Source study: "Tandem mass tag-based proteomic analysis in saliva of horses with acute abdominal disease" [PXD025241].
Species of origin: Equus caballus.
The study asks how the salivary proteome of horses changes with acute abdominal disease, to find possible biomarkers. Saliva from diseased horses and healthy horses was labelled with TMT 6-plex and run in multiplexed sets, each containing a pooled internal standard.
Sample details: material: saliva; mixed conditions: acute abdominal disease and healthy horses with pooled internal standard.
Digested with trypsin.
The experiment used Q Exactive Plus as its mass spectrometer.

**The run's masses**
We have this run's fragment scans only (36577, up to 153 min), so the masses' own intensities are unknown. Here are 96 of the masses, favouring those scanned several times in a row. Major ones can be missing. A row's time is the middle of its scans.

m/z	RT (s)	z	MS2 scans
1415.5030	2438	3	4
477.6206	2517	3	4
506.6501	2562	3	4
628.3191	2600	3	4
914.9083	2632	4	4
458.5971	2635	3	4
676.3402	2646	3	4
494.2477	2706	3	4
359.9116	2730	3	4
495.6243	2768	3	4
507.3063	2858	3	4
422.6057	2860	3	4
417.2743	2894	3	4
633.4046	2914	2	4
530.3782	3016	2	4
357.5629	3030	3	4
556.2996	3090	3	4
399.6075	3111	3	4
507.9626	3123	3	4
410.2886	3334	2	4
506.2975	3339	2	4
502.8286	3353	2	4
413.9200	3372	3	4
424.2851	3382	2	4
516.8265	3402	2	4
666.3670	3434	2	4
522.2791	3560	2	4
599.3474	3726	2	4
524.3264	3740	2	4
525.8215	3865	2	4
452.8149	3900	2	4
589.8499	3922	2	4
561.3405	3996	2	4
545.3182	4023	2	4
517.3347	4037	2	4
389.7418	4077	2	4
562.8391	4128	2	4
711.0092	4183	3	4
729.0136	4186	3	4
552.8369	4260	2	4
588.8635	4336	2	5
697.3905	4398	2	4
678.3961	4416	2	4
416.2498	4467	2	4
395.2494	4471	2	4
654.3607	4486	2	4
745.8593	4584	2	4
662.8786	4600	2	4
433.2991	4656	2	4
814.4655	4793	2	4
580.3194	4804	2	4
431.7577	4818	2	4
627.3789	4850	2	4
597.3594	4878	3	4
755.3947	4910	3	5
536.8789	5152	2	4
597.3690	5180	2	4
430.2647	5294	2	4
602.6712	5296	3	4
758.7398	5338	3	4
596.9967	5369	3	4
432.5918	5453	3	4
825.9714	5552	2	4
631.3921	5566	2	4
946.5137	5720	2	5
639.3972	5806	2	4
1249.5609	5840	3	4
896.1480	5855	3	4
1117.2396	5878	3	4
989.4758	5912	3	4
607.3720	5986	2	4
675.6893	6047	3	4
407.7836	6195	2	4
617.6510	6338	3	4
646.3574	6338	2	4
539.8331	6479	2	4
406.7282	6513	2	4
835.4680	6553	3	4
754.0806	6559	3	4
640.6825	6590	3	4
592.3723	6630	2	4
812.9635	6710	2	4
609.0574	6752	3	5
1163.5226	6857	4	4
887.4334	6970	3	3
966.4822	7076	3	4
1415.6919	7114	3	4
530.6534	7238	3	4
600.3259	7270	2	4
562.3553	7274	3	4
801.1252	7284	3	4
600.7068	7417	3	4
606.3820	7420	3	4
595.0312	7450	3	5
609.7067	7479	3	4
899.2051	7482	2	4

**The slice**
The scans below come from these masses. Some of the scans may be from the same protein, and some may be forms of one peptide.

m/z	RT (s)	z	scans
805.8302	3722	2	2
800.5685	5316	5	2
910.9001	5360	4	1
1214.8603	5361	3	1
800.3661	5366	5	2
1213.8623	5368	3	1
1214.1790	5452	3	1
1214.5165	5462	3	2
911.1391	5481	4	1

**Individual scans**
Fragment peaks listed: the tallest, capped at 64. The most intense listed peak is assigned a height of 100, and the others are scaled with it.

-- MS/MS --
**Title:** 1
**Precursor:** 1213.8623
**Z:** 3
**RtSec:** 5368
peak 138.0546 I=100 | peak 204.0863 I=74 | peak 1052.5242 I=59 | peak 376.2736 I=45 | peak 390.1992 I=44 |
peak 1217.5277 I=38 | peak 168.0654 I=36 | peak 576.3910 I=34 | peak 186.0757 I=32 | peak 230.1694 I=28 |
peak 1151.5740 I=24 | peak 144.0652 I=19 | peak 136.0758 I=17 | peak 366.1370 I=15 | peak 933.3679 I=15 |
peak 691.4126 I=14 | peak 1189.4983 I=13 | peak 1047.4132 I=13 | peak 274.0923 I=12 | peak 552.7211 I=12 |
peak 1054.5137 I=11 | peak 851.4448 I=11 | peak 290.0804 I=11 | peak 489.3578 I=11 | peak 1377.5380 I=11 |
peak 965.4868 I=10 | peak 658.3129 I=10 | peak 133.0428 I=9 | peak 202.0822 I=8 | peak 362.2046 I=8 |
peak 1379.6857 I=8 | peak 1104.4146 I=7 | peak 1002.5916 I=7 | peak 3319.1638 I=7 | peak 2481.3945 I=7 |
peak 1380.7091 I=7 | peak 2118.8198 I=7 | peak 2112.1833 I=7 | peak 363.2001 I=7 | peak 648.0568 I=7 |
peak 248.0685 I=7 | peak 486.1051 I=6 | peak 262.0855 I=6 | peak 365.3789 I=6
Ion assignments:
mz,ion
376.2736,y_1
489.3578,y_2
576.3910,y_3
691.4126,y_4
851.4448,y_5
965.4868,y_6
1052.5242,y_7
1151.5740,y_8
1379.6857,y_10
390.1992,b_1
658.3129,b_4
933.3679,b_6
1047.4132,b_7
1217.5277,b_9
1377.5380,b_10
362.2046,a_1
202.0822,int(NS)
248.0685,int(SC[+57.0215])
262.0855,int(C[+57.0215]T)
290.0804,int(C[+57.0215]E)
133.0428,immonium C(cam)
136.0758,immonium Y
230.1694,intact tag
Leading candidate: [+229.1629]-C[+57.0215]PGNC[+57.0215]DNGLC[+57.0215]TNSC[+57.0215]EYEDLVSNC[+57.0215]DSLK[+229.1629] (prob. 90%)

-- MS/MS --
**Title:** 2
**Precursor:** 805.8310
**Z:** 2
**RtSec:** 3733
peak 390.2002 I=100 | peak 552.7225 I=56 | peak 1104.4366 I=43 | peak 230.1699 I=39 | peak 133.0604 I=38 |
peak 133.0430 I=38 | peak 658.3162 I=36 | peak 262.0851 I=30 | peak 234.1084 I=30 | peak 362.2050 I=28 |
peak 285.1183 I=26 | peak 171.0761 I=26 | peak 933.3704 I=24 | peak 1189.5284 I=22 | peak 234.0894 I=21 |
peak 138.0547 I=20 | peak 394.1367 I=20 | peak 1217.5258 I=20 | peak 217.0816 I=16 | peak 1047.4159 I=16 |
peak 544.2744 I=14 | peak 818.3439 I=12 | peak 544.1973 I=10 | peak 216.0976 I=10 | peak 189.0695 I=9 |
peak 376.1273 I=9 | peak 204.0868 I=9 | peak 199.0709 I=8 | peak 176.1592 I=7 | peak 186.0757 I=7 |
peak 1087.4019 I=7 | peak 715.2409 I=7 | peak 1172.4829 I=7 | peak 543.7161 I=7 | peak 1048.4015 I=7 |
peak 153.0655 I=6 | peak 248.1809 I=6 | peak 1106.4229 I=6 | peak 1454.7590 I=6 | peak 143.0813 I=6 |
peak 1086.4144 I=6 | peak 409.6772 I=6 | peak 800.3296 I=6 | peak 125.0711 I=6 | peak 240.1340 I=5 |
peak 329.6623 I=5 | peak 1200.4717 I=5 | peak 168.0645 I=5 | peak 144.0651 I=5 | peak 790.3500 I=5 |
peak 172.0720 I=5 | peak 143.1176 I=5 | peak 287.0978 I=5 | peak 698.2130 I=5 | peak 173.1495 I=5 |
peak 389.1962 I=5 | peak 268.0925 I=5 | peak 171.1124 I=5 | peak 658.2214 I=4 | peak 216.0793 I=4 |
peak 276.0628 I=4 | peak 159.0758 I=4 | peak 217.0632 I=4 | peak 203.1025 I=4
Against scan 1, this peptide measures about 2028.92 Da lighter. The peaks in common include scan 1's b_1, b_4, b_6, b_7 and b_9.
Ion assignments:
mz,ion
133.0604,y_1
234.1084,y_2
394.1367,y_3
390.2002,b_1
544.2744,b_3
658.3162,b_4
818.3439,b_5
933.3704,b_6
1047.4159,b_7
1104.4366,b_8
1217.5258,b_9
216.0976,y_2-H2O
217.0816,y_2-NH3
376.1273,y_3-H2O
800.3296,b_5-H2O
1087.4019,b_8-NH3
362.2050,a_1
790.3500,a_5
1189.5284,a_9
143.1176,int(GL-CO)
171.1124,int(GL)
172.0720,int(GN)
234.0894,int(C[+57.0215]T-CO)
262.0851,int(C[+57.0215]T)
276.0628,int(C[+57.0215]D)
287.0978,int(DNG)
658.2214,int(PGNC[+57.0215]DN)
133.0430,immonium C(cam)
230.1699,intact tag
Leading candidate: [+229.1629]-C[+57.0215]PGNC[+57.0215]DNGLC[+57.0215]TN (prob. 85%); or [+229.1629]-C[+57.0215]PGNC[+57.0215]DNGIC[+57.0215]TN (prob. 10%)

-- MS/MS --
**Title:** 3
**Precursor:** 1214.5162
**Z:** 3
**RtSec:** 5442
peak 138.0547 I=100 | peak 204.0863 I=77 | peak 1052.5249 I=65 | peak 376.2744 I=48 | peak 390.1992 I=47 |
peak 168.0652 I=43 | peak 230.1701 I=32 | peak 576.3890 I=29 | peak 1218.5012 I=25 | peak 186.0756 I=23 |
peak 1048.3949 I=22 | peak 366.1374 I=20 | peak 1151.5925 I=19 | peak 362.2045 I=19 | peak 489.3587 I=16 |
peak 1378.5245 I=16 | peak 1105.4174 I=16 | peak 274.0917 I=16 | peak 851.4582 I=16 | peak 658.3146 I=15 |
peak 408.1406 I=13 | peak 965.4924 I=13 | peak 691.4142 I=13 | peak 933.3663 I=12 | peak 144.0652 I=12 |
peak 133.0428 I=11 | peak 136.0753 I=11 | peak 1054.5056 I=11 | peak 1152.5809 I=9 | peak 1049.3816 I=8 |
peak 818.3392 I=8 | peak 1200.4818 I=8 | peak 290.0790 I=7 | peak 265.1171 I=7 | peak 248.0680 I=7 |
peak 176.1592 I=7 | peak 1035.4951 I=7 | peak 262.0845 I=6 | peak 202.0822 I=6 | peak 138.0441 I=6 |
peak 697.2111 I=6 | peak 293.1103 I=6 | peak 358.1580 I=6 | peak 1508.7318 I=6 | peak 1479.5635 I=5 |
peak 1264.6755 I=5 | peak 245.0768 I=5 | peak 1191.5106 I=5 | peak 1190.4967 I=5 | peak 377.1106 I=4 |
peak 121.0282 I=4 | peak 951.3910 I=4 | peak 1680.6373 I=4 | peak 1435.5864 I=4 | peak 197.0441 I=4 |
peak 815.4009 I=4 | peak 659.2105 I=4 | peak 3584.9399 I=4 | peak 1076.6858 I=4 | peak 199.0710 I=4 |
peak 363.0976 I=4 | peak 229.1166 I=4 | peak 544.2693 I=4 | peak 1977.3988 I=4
Ion assignments:
mz,ion
376.2744,y_1
489.3587,y_2
576.3890,y_3
691.4142,y_4
851.4582,y_5
965.4924,y_6
1052.5249,y_7
1151.5925,y_8
1264.6755,y_9
1508.7318,y_11
390.1992,b_1
544.2693,b_3
658.3146,b_4
818.3392,b_5
933.3663,b_6
1048.3949,b_7
1105.4174,b_8
1218.5012,b_9
1378.5245,b_10
1479.5635,b_11
1680.6373,b_13
1035.4951,y_7-NH3
1200.4818,b_9-H2O
362.2045,a_1
202.0822,int(NS)
229.1166,int(DL)
245.0768,int(ED)
248.0680,int(SC[+57.0215])
262.0845,int(C[+57.0215]T)
265.1171,int(EY-CO)
290.0790,int(C[+57.0215]E)
293.1103,int(EY)
358.1580,int(EDL)
363.0976,int(C[+57.0215]DS)
377.1106,int(SC[+57.0215]E)
408.1406,int(YED)
133.0428,immonium C(cam)
136.0753,immonium Y
230.1701,intact tag
Leading candidate: [+229.1629]-C[+57.0215]PGNC[+57.0215]DN[+0.9840]GLC[+57.0215]TNSC[+57.0215]EYEDLVSNC[+57.0215]DSLK[+229.1629] via the M+1 peak (prob. 90%)

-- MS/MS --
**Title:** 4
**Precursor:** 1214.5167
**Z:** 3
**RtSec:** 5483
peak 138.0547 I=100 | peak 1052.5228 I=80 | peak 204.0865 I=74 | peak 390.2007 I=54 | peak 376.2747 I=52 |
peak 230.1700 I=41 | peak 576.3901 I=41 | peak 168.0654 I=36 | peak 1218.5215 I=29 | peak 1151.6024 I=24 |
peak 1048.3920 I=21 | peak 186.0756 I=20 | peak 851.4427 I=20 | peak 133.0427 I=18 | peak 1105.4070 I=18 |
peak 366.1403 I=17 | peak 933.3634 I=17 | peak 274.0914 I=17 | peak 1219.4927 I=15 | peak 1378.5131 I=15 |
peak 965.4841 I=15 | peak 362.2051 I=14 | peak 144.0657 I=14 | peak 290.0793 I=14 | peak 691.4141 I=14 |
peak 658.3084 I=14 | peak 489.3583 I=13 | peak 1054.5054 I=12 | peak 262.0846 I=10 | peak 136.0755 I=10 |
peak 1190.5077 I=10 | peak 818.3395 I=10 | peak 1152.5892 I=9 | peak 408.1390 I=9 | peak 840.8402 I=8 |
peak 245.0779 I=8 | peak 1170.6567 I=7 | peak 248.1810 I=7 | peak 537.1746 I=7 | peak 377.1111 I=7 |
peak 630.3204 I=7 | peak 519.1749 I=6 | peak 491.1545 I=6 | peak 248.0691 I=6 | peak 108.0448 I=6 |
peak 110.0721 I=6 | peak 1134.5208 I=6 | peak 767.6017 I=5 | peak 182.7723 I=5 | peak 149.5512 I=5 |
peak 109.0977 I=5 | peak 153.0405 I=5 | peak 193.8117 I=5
Ion assignments:
mz,ion
376.2747,y_1
489.3583,y_2
576.3901,y_3
691.4141,y_4
851.4427,y_5
965.4841,y_6
1052.5228,y_7
1151.6024,y_8
390.2007,b_1
658.3084,b_4
818.3395,b_5
933.3634,b_6
1048.3920,b_7
1105.4070,b_8
1218.5215,b_9
1378.5131,b_10
362.2051,a_1
630.3204,a_4
1190.5077,a_9
248.0691,int(SC[+57.0215])
262.0846,int(C[+57.0215]T)
290.0793,int(C[+57.0215]E)
377.1111,int(SC[+57.0215]E)
408.1390,int(YED)
491.1545,int(NSC[+57.0215]E)
133.0427,immonium C(cam)
136.0755,immonium Y
230.1700,intact tag
Leading candidate: [+229.1629]-C[+57.0215]PGNC[+57.0215]DN[+0.9840]GLC[+57.0215]TNSC[+57.0215]EYEDLVSNC[+57.0215]DSLK[+229.1629] via the M+1 peak (prob. 85%)

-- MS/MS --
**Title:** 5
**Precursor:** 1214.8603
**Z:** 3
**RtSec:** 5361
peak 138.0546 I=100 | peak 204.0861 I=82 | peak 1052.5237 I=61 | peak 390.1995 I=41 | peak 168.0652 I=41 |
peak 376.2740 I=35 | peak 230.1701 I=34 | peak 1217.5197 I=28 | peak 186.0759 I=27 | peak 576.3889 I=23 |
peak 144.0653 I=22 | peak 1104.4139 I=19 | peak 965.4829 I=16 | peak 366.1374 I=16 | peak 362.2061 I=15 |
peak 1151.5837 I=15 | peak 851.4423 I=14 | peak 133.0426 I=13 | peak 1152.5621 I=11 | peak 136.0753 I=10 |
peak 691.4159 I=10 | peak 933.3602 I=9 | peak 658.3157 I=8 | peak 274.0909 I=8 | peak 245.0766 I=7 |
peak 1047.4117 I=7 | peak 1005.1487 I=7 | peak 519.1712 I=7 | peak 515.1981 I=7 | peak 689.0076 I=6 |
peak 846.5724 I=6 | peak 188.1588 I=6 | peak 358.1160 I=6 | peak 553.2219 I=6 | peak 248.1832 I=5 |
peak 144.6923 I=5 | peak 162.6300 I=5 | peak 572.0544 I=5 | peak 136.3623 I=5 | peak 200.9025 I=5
Ion assignments:
mz,ion
376.2740,y_1
576.3889,y_3
691.4159,y_4
851.4423,y_5
965.4829,y_6
1052.5237,y_7
1151.5837,y_8
390.1995,b_1
658.3157,b_4
1047.4117,b_7
1217.5197,b_9
362.2061,a_1
133.0426,immonium C(cam)
136.0753,immonium Y
230.1701,intact tag
Leading candidate: [+229.1629]-C[+57.0215]PGNC[+57.0215]DNGLC[+57.0215]TNSC[+57.0215]EYEDLVSNC[+57.0215]DSLK[+229.1629] via the M+3 peak (prob. 90%)

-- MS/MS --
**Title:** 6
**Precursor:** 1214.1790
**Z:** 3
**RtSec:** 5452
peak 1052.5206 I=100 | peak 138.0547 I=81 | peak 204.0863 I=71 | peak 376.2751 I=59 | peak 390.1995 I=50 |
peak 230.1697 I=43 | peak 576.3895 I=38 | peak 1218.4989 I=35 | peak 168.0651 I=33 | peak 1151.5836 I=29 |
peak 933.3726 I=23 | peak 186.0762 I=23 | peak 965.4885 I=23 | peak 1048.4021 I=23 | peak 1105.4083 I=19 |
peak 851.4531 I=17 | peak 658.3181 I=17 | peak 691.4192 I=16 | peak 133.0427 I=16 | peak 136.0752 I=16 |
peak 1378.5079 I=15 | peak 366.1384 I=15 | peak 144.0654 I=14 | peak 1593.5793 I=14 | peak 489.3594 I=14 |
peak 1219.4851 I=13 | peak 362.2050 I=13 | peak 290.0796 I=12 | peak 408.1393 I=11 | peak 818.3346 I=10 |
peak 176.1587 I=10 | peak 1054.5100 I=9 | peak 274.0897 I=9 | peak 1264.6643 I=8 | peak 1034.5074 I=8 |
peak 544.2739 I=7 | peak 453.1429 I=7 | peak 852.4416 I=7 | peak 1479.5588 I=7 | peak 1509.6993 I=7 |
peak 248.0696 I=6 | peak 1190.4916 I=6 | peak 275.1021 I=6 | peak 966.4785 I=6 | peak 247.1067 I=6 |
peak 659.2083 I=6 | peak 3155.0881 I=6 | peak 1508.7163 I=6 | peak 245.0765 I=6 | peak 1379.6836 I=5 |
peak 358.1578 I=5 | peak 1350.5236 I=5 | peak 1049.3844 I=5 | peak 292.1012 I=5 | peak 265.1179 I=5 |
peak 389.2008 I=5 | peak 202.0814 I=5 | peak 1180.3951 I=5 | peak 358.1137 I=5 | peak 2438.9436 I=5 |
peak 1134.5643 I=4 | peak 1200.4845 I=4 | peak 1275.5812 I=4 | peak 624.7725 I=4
Against scan 1, this peptide measures about 0.95 Da heavier. The peaks in common include that scan's y_2, y_3, y_4, y_5, y_6, y_7, y_8 and y_10. Shifted by that mass: that scan's b_9 to 1218.4989.
Ion assignments:
mz,ion
376.2751,y_1
489.3594,y_2
576.3895,y_3
691.4192,y_4
851.4531,y_5
965.4885,y_6
1052.5206,y_7
1151.5836,y_8
1264.6643,y_9
1379.6836,y_10
1508.7163,y_11
390.1995,b_1
544.2739,b_3
658.3181,b_4
818.3346,b_5
933.3726,b_6
1048.4021,b_7
1105.4083,b_8
1218.4989,b_9
1479.5588,b_11
1034.5074,y_7-H2O
1134.5643,y_8-NH3
1200.4845,b_9-H2O
362.2050,a_1
202.0814,int(NS)
245.0765,int(ED)
248.0696,int(SC[+57.0215])
290.0796,int(C[+57.0215]E)
358.1578,int(EDL)
408.1393,int(YED)
453.1429,int(C[+57.0215]EY)
659.2083,int(PGNC[+57.0215]DN[+0.9840])
133.0427,immonium C(cam)
136.0752,immonium Y
230.1697,intact tag
Leading candidate: [+229.1629]-C[+57.0215]PGNC[+57.0215]DN[+0.9840]GLC[+57.0215]TNSC[+57.0215]EYEDLVSNC[+57.0215]DSLK[+229.1629] (prob. 99%)

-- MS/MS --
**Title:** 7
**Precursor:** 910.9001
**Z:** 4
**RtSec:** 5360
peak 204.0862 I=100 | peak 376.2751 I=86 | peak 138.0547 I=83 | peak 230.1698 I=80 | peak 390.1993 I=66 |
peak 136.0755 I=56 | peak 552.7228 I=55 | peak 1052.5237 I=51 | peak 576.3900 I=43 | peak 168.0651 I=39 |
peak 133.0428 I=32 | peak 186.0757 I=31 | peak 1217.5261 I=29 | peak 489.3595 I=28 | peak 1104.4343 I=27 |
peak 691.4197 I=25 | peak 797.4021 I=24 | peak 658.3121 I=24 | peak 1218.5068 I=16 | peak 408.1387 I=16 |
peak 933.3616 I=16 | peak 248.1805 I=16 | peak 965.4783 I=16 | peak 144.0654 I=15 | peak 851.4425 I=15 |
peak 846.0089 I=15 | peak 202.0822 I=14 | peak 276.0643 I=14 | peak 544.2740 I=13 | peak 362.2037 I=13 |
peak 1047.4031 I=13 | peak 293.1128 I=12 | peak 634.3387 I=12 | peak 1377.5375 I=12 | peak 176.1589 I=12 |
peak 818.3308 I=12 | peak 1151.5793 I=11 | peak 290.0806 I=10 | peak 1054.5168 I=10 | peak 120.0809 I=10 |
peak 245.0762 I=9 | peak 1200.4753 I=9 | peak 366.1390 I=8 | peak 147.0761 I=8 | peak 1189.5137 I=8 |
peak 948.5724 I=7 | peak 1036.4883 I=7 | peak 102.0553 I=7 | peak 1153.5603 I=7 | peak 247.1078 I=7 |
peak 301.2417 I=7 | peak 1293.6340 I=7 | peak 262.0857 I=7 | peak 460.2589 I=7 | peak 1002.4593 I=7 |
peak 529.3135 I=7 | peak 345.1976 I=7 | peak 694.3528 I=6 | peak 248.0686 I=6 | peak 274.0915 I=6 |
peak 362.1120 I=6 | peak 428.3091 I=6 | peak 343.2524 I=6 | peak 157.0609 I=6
Ion assignments:
mz,ion
376.2751,y_1
489.3595,y_2
576.3900,y_3
691.4197,y_4
851.4425,y_5
965.4783,y_6
1052.5237,y_7
1151.5793,y_8
390.1993,b_1
544.2740,b_3
658.3121,b_4
933.3616,b_6
1047.4031,b_7
1104.4343,b_8
1217.5261,b_9
1377.5375,b_10
1200.4753,b_9-NH3
362.2037,a_1
202.0822,int(NS)
245.0762,int(ED)
248.0686,int(SC[+57.0215])
262.0857,int(C[+57.0215]T)
276.0643,int(C[+57.0215]D)
290.0806,int(C[+57.0215]E)
293.1128,int(EY)
362.1120,int(NSC[+57.0215])
408.1387,int(YED)
102.0553,immonium E
133.0428,immonium C(cam)
136.0755,immonium Y
230.1698,intact tag
Leading candidate: [+229.1629]-C[+57.0215]PGNC[+57.0215]DNGLC[+57.0215]TNSC[+57.0215]EYEDLVSNC[+57.0215]DSLK[+229.1629] via the M+1 peak (prob. 85%)

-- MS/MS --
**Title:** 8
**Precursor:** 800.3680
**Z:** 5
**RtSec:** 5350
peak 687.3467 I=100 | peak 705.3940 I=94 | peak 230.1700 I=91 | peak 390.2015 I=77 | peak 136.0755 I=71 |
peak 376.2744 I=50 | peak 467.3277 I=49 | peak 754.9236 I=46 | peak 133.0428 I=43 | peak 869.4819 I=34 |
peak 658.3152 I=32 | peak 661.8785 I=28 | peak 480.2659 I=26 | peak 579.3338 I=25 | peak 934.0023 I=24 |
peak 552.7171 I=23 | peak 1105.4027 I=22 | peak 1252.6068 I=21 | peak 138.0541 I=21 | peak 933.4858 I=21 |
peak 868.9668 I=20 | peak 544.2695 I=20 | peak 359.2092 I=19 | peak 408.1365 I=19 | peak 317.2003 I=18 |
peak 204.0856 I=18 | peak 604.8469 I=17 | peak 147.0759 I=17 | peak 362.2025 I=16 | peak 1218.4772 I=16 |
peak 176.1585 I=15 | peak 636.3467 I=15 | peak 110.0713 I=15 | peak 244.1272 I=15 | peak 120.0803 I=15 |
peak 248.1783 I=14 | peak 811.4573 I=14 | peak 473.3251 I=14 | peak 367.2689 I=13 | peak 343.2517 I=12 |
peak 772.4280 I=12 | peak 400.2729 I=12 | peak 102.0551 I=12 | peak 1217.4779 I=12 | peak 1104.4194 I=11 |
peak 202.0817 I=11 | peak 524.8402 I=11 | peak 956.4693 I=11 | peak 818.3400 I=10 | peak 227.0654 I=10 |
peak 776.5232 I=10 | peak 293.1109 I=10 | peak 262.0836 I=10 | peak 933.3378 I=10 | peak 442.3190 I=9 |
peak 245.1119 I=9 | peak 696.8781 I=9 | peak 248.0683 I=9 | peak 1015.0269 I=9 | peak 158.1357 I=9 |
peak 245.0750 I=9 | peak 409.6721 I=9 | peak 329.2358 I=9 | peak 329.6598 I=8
Ion assignments:
mz,ion
376.2744,y_1
367.2689,y_2++
467.3277,y_4++
524.8402,y_5++
604.8469,y_6++
661.8785,y_7++
705.3940,y_8++
754.9236,y_9++
811.4573,y_10++
1015.0269,y_13++
390.2015,b_1
544.2695,b_3
658.3152,b_4
818.3400,b_5
1104.4194,b_8
696.8781,y_8-NH3++
362.2025,a_1
408.1365,int(YED)
102.0551,immonium E
133.0428,immonium C(cam)
136.0755,immonium Y
230.1700,intact tag
Leading candidate: [+229.1629]-C[+57.0215]PGNC[+57.0215]DNGLC[+57.0215]TNSC[+57.0215]EYEDLVSNC[+57.0215]DSLK[+229.1629]K[+229.1629] via the M+1 peak (prob. 90%)

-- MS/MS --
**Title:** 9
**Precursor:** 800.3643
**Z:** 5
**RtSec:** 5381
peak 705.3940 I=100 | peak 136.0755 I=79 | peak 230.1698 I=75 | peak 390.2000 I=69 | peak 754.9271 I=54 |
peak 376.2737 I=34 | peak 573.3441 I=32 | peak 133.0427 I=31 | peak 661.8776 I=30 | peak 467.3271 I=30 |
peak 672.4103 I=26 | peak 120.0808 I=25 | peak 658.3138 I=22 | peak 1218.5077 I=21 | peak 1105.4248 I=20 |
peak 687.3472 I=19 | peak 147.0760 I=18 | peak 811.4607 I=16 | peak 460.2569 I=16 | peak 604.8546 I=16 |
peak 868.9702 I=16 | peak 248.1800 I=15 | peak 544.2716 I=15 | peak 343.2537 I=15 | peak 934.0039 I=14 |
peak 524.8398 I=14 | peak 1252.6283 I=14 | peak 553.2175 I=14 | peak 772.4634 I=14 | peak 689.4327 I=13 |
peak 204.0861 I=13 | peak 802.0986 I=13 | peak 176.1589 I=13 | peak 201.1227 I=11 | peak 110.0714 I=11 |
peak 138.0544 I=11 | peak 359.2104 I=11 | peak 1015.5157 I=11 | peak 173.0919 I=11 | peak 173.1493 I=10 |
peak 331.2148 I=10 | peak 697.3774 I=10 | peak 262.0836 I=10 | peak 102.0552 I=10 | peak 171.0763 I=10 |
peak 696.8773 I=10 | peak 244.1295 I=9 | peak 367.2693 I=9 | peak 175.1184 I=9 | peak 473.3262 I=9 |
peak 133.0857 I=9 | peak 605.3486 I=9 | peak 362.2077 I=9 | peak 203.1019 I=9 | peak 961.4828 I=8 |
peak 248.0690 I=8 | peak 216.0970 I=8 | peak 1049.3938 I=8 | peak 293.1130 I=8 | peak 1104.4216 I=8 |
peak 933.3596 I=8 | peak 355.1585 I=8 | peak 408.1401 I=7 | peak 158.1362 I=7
Relative to scan 6, the neutral mass is about 357.27 Da heavier. The peaks in common include scan 6's b_1, b_3, b_4, b_6, b_8, b_9 and y_1.
Ion assignments:
mz,ion
376.2737,y_1
367.2693,y_2++
467.3271,y_4++
524.8398,y_5++
604.8546,y_6++
661.8776,y_7++
705.3940,y_8++
754.9271,y_9++
811.4607,y_10++
868.9702,y_11++
390.2000,b_1
544.2716,b_3
658.3138,b_4
933.3596,b_6
1105.4248,b_8
1218.5077,b_9
696.8773,y_8-NH3++
362.2077,a_1
201.1227,int(SL)
216.0970,int(TN)
248.0690,int(SC[+57.0215])
262.0836,int(C[+57.0215]T)
293.1130,int(EY)
408.1401,int(YED)
102.0552,immonium E
133.0427,immonium C(cam)
136.0755,immonium Y
230.1698,intact tag
697.3774,y_8-NH3++ 13C
Leading candidate: [+229.1629]-C[+57.0215]PGNC[+57.0215]DN[+0.9840]GLC[+57.0215]TNSC[+57.0215]EYEDLVSNC[+57.0215]DSLK[+229.1629]K[+229.1629] (prob. 95%)

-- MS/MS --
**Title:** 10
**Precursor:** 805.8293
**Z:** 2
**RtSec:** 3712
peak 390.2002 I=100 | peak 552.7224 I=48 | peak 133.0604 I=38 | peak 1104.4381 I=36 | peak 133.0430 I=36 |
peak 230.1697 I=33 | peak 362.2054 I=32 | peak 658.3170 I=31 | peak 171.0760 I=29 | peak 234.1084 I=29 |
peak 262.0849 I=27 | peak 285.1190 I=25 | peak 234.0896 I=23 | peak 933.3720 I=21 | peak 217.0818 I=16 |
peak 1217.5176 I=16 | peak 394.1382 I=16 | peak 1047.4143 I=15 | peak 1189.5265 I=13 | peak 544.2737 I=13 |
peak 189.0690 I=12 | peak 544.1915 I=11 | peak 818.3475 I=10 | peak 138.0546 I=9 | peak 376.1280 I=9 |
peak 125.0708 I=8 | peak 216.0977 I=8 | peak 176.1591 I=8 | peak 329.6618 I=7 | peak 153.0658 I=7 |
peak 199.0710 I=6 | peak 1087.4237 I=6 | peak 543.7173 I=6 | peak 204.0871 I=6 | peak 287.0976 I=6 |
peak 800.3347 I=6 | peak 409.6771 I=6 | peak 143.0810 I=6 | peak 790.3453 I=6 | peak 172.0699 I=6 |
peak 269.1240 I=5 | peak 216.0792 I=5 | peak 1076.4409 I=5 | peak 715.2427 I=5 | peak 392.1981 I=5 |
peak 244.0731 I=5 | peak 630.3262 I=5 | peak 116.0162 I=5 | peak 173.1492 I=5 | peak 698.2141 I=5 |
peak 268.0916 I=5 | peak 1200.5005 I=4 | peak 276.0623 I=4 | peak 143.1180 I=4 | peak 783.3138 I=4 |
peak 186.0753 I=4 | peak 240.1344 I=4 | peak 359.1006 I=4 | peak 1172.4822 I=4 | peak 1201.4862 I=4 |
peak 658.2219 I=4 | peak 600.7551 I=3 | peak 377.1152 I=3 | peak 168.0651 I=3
Same precursor as scan 2 and at about the same time. The peaks in common include scan 2's b_5, b_6, b_7, b_8, b_9, y_1, y_2 and y_3.
Ion assignments:
mz,ion
133.0604,y_1
234.1084,y_2
394.1382,y_3
390.2002,b_1
544.2737,b_3
658.3170,b_4
818.3475,b_5
933.3720,b_6
1047.4143,b_7
1104.4381,b_8
1217.5176,b_9
216.0977,y_2-H2O
217.0818,y_2-NH3
376.1280,y_3-H2O
377.1152,y_3-NH3
800.3347,b_5-H2O
1200.5005,b_9-NH3
362.2054,a_1
630.3262,a_4
1076.4409,a_8
1189.5265,a_9
172.0699,int(GN)
234.0896,int(C[+57.0215]T-CO)
244.0731,int(C[+57.0215]T-H2O)
262.0849,int(C[+57.0215]T)
269.1240,int(PGN)
276.0623,int(C[+57.0215]D)
287.0976,int(DNG)
658.2219,int(PGNC[+57.0215]DN)
133.0430,immonium C(cam)
230.1697,intact tag
Leading candidate: [+229.1629]-C[+57.0215]PGNC[+57.0215]DNGLC[+57.0215]TN (prob. 85%); or [+229.1629]-C[+57.0215]PGNC[+57.0215]DNGIC[+57.0215]TN (prob. 10%)

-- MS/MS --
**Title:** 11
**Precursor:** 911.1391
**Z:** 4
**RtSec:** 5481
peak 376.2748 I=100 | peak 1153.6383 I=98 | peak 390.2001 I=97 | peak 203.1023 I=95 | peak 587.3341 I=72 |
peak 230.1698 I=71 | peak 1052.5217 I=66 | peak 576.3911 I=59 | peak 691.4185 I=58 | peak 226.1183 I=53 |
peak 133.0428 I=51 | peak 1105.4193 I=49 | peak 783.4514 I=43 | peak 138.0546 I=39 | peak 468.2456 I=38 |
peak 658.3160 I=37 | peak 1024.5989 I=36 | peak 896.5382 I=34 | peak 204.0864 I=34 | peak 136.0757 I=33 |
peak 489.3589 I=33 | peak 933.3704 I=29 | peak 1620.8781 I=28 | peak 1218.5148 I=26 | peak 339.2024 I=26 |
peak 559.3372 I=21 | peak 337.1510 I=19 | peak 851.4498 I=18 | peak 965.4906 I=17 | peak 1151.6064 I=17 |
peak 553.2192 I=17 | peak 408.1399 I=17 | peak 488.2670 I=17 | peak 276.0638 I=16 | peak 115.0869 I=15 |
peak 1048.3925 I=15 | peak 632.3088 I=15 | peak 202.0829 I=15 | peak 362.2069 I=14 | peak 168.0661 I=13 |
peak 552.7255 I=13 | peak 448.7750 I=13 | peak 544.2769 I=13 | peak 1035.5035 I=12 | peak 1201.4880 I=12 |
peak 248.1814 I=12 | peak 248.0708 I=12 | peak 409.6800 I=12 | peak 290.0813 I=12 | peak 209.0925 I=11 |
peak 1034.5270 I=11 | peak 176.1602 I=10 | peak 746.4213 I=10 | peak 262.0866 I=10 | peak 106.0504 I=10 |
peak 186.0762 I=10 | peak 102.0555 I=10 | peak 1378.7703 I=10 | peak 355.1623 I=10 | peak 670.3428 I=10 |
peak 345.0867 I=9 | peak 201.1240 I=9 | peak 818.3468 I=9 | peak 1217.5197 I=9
Ion assignments:
mz,ion
376.2748,y_1
489.3589,y_2
576.3911,y_3
691.4185,y_4
851.4498,y_5
965.4906,y_6
1052.5217,y_7
390.2001,b_1
544.2769,b_3
658.3160,b_4
818.3468,b_5
933.3704,b_6
1048.3925,b_7
1105.4193,b_8
1218.5148,b_9
1035.5035,y_7-NH3
1201.4880,b_9-NH3
362.2069,a_1
201.1240,int(SL)
202.0829,int(NS)
248.0708,int(SC[+57.0215])
262.0866,int(C[+57.0215]T)
276.0638,int(C[+57.0215]D)
290.0813,int(C[+57.0215]E)
408.1399,int(YED)
102.0555,immonium E
133.0428,immonium C(cam)
136.0757,immonium Y
230.1698,intact tag
Leading candidate: [+229.1629]-C[+57.0215]PGNC[+57.0215]DN[+0.9840]GLC[+57.0215]TNSC[+57.0215]EYEDLVSNC[+57.0215]DSLK[+229.1629] via the M+1 peak (prob. 80%); or [+229.1629]-C[+57.0215]PGNC[+57.0215]DN[+0.9840]GLC[+57.0215]TN[+0.9840]SC[+57.0215]EYEDLVSNC[+57.0215]DSLK[+229.1629] (prob. 5%)

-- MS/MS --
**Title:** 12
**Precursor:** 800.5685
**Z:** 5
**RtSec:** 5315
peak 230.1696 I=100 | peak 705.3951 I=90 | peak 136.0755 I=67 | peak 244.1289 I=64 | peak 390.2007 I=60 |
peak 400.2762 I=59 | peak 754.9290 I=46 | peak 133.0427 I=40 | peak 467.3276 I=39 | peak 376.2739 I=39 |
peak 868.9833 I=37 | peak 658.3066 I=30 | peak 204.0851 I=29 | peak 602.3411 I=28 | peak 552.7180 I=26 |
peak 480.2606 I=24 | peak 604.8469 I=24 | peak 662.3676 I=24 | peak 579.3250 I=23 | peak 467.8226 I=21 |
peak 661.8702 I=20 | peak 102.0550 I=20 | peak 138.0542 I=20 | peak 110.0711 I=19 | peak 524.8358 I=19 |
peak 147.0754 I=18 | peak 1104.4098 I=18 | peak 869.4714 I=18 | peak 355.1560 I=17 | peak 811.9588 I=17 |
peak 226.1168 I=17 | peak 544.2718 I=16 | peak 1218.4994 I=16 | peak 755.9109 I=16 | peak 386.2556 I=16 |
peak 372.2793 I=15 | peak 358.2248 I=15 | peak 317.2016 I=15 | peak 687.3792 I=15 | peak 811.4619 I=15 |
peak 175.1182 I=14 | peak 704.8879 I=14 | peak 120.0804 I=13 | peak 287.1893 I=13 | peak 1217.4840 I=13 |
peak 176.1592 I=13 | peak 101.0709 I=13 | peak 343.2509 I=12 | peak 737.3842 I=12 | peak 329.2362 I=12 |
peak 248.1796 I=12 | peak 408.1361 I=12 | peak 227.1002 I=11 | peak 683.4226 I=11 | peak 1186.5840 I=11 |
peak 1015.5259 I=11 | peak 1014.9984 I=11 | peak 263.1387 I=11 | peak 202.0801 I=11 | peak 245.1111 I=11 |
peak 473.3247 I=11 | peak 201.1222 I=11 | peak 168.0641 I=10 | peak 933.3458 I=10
Ion assignments:
mz,ion
376.2739,y_1
467.3276,y_4++
524.8358,y_5++
604.8469,y_6++
661.8702,y_7++
705.3951,y_8++
754.9290,y_9++
811.4619,y_10++
868.9833,y_11++
390.2007,b_1
544.2718,b_3
658.3066,b_4
408.1361,int(YED)
102.0550,immonium E
133.0427,immonium C(cam)
136.0755,immonium Y
230.1696,intact tag
662.3676,y_7++ 13C
811.9588,y_10++ 13C
Leading candidate: [+229.1629]-C[+57.0215]PGNC[+57.0215]DNGLC[+57.0215]TNSC[+57.0215]EYEDLVSNC[+57.0215]DSLK[+229.1629]K[+229.1629] via the M+2 peak (prob. 50%); or [+229.1629]-C[+57.0215]PGNC[+57.0215]DN[+0.9840]GLC[+57.0215]TNSC[+57.0215]EYEDLVSNC[+57.0215]DSLK[+229.1629]K[+229.1629] via the M+1 peak (prob. 20%); or [+229.1629]-C[+57.0215]PGNC[+57.0215]DNGLC[+57.0215]TNSC[+57.0215]EYEDLVSN[+0.9840]C[+57.0215]DSLK[+229.1629]K[+229.1629] via the M+1 peak (prob. 10%)

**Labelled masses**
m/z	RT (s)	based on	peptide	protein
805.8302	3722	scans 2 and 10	[+229.1629]-C[+57.0215]PGNC[+57.0215]DNGLC[+57.0215]TN	CRISP3
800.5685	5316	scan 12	[+229.1629]-C[+57.0215]PGNC[+57.0215]DNGLC[+57.0215]TNSC[+57.0215]EYEDLVSNC[+57.0215]DSLK[+229.1629]K[+229.1629] via the M+2 peak (uncertain)	CRISP3
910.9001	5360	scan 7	[+229.1629]-C[+57.0215]PGNC[+57.0215]DNGLC[+57.0215]TNSC[+57.0215]EYEDLVSNC[+57.0215]DSLK[+229.1629] via the M+1 peak	CRISP3
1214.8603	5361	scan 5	[+229.1629]-C[+57.0215]PGNC[+57.0215]DNGLC[+57.0215]TNSC[+57.0215]EYEDLVSNC[+57.0215]DSLK[+229.1629] via the M+3 peak	CRISP3
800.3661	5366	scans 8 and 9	[+229.1629]-C[+57.0215]PGNC[+57.0215]DN[+0.9840]GLC[+57.0215]TNSC[+57.0215]EYEDLVSNC[+57.0215]DSLK[+229.1629]K[+229.1629]	CRISP3
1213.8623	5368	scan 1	[+229.1629]-C[+57.0215]PGNC[+57.0215]DNGLC[+57.0215]TNSC[+57.0215]EYEDLVSNC[+57.0215]DSLK[+229.1629]	CRISP3
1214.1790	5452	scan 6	[+229.1629]-C[+57.0215]PGNC[+57.0215]DN[+0.9840]GLC[+57.0215]TNSC[+57.0215]EYEDLVSNC[+57.0215]DSLK[+229.1629]	CRISP3
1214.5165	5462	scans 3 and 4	[+229.1629]-C[+57.0215]PGNC[+57.0215]DN[+0.9840]GLC[+57.0215]TNSC[+57.0215]EYEDLVSNC[+57.0215]DSLK[+229.1629] via the M+1 peak	CRISP3
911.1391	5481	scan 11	[+229.1629]-C[+57.0215]PGNC[+57.0215]DN[+0.9840]GLC[+57.0215]TNSC[+57.0215]EYEDLVSNC[+57.0215]DSLK[+229.1629] via the M+1 peak (uncertain)	CRISP3

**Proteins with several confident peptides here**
- Scans 1, 2, 3, 4, 5, 6, 7, 8, 9, 10, 11 and 12: 3 peptides of Cysteine-rich secretory protein 3 (CRISP3, O19010). These scans cover residues 194-221 of its 245 residues.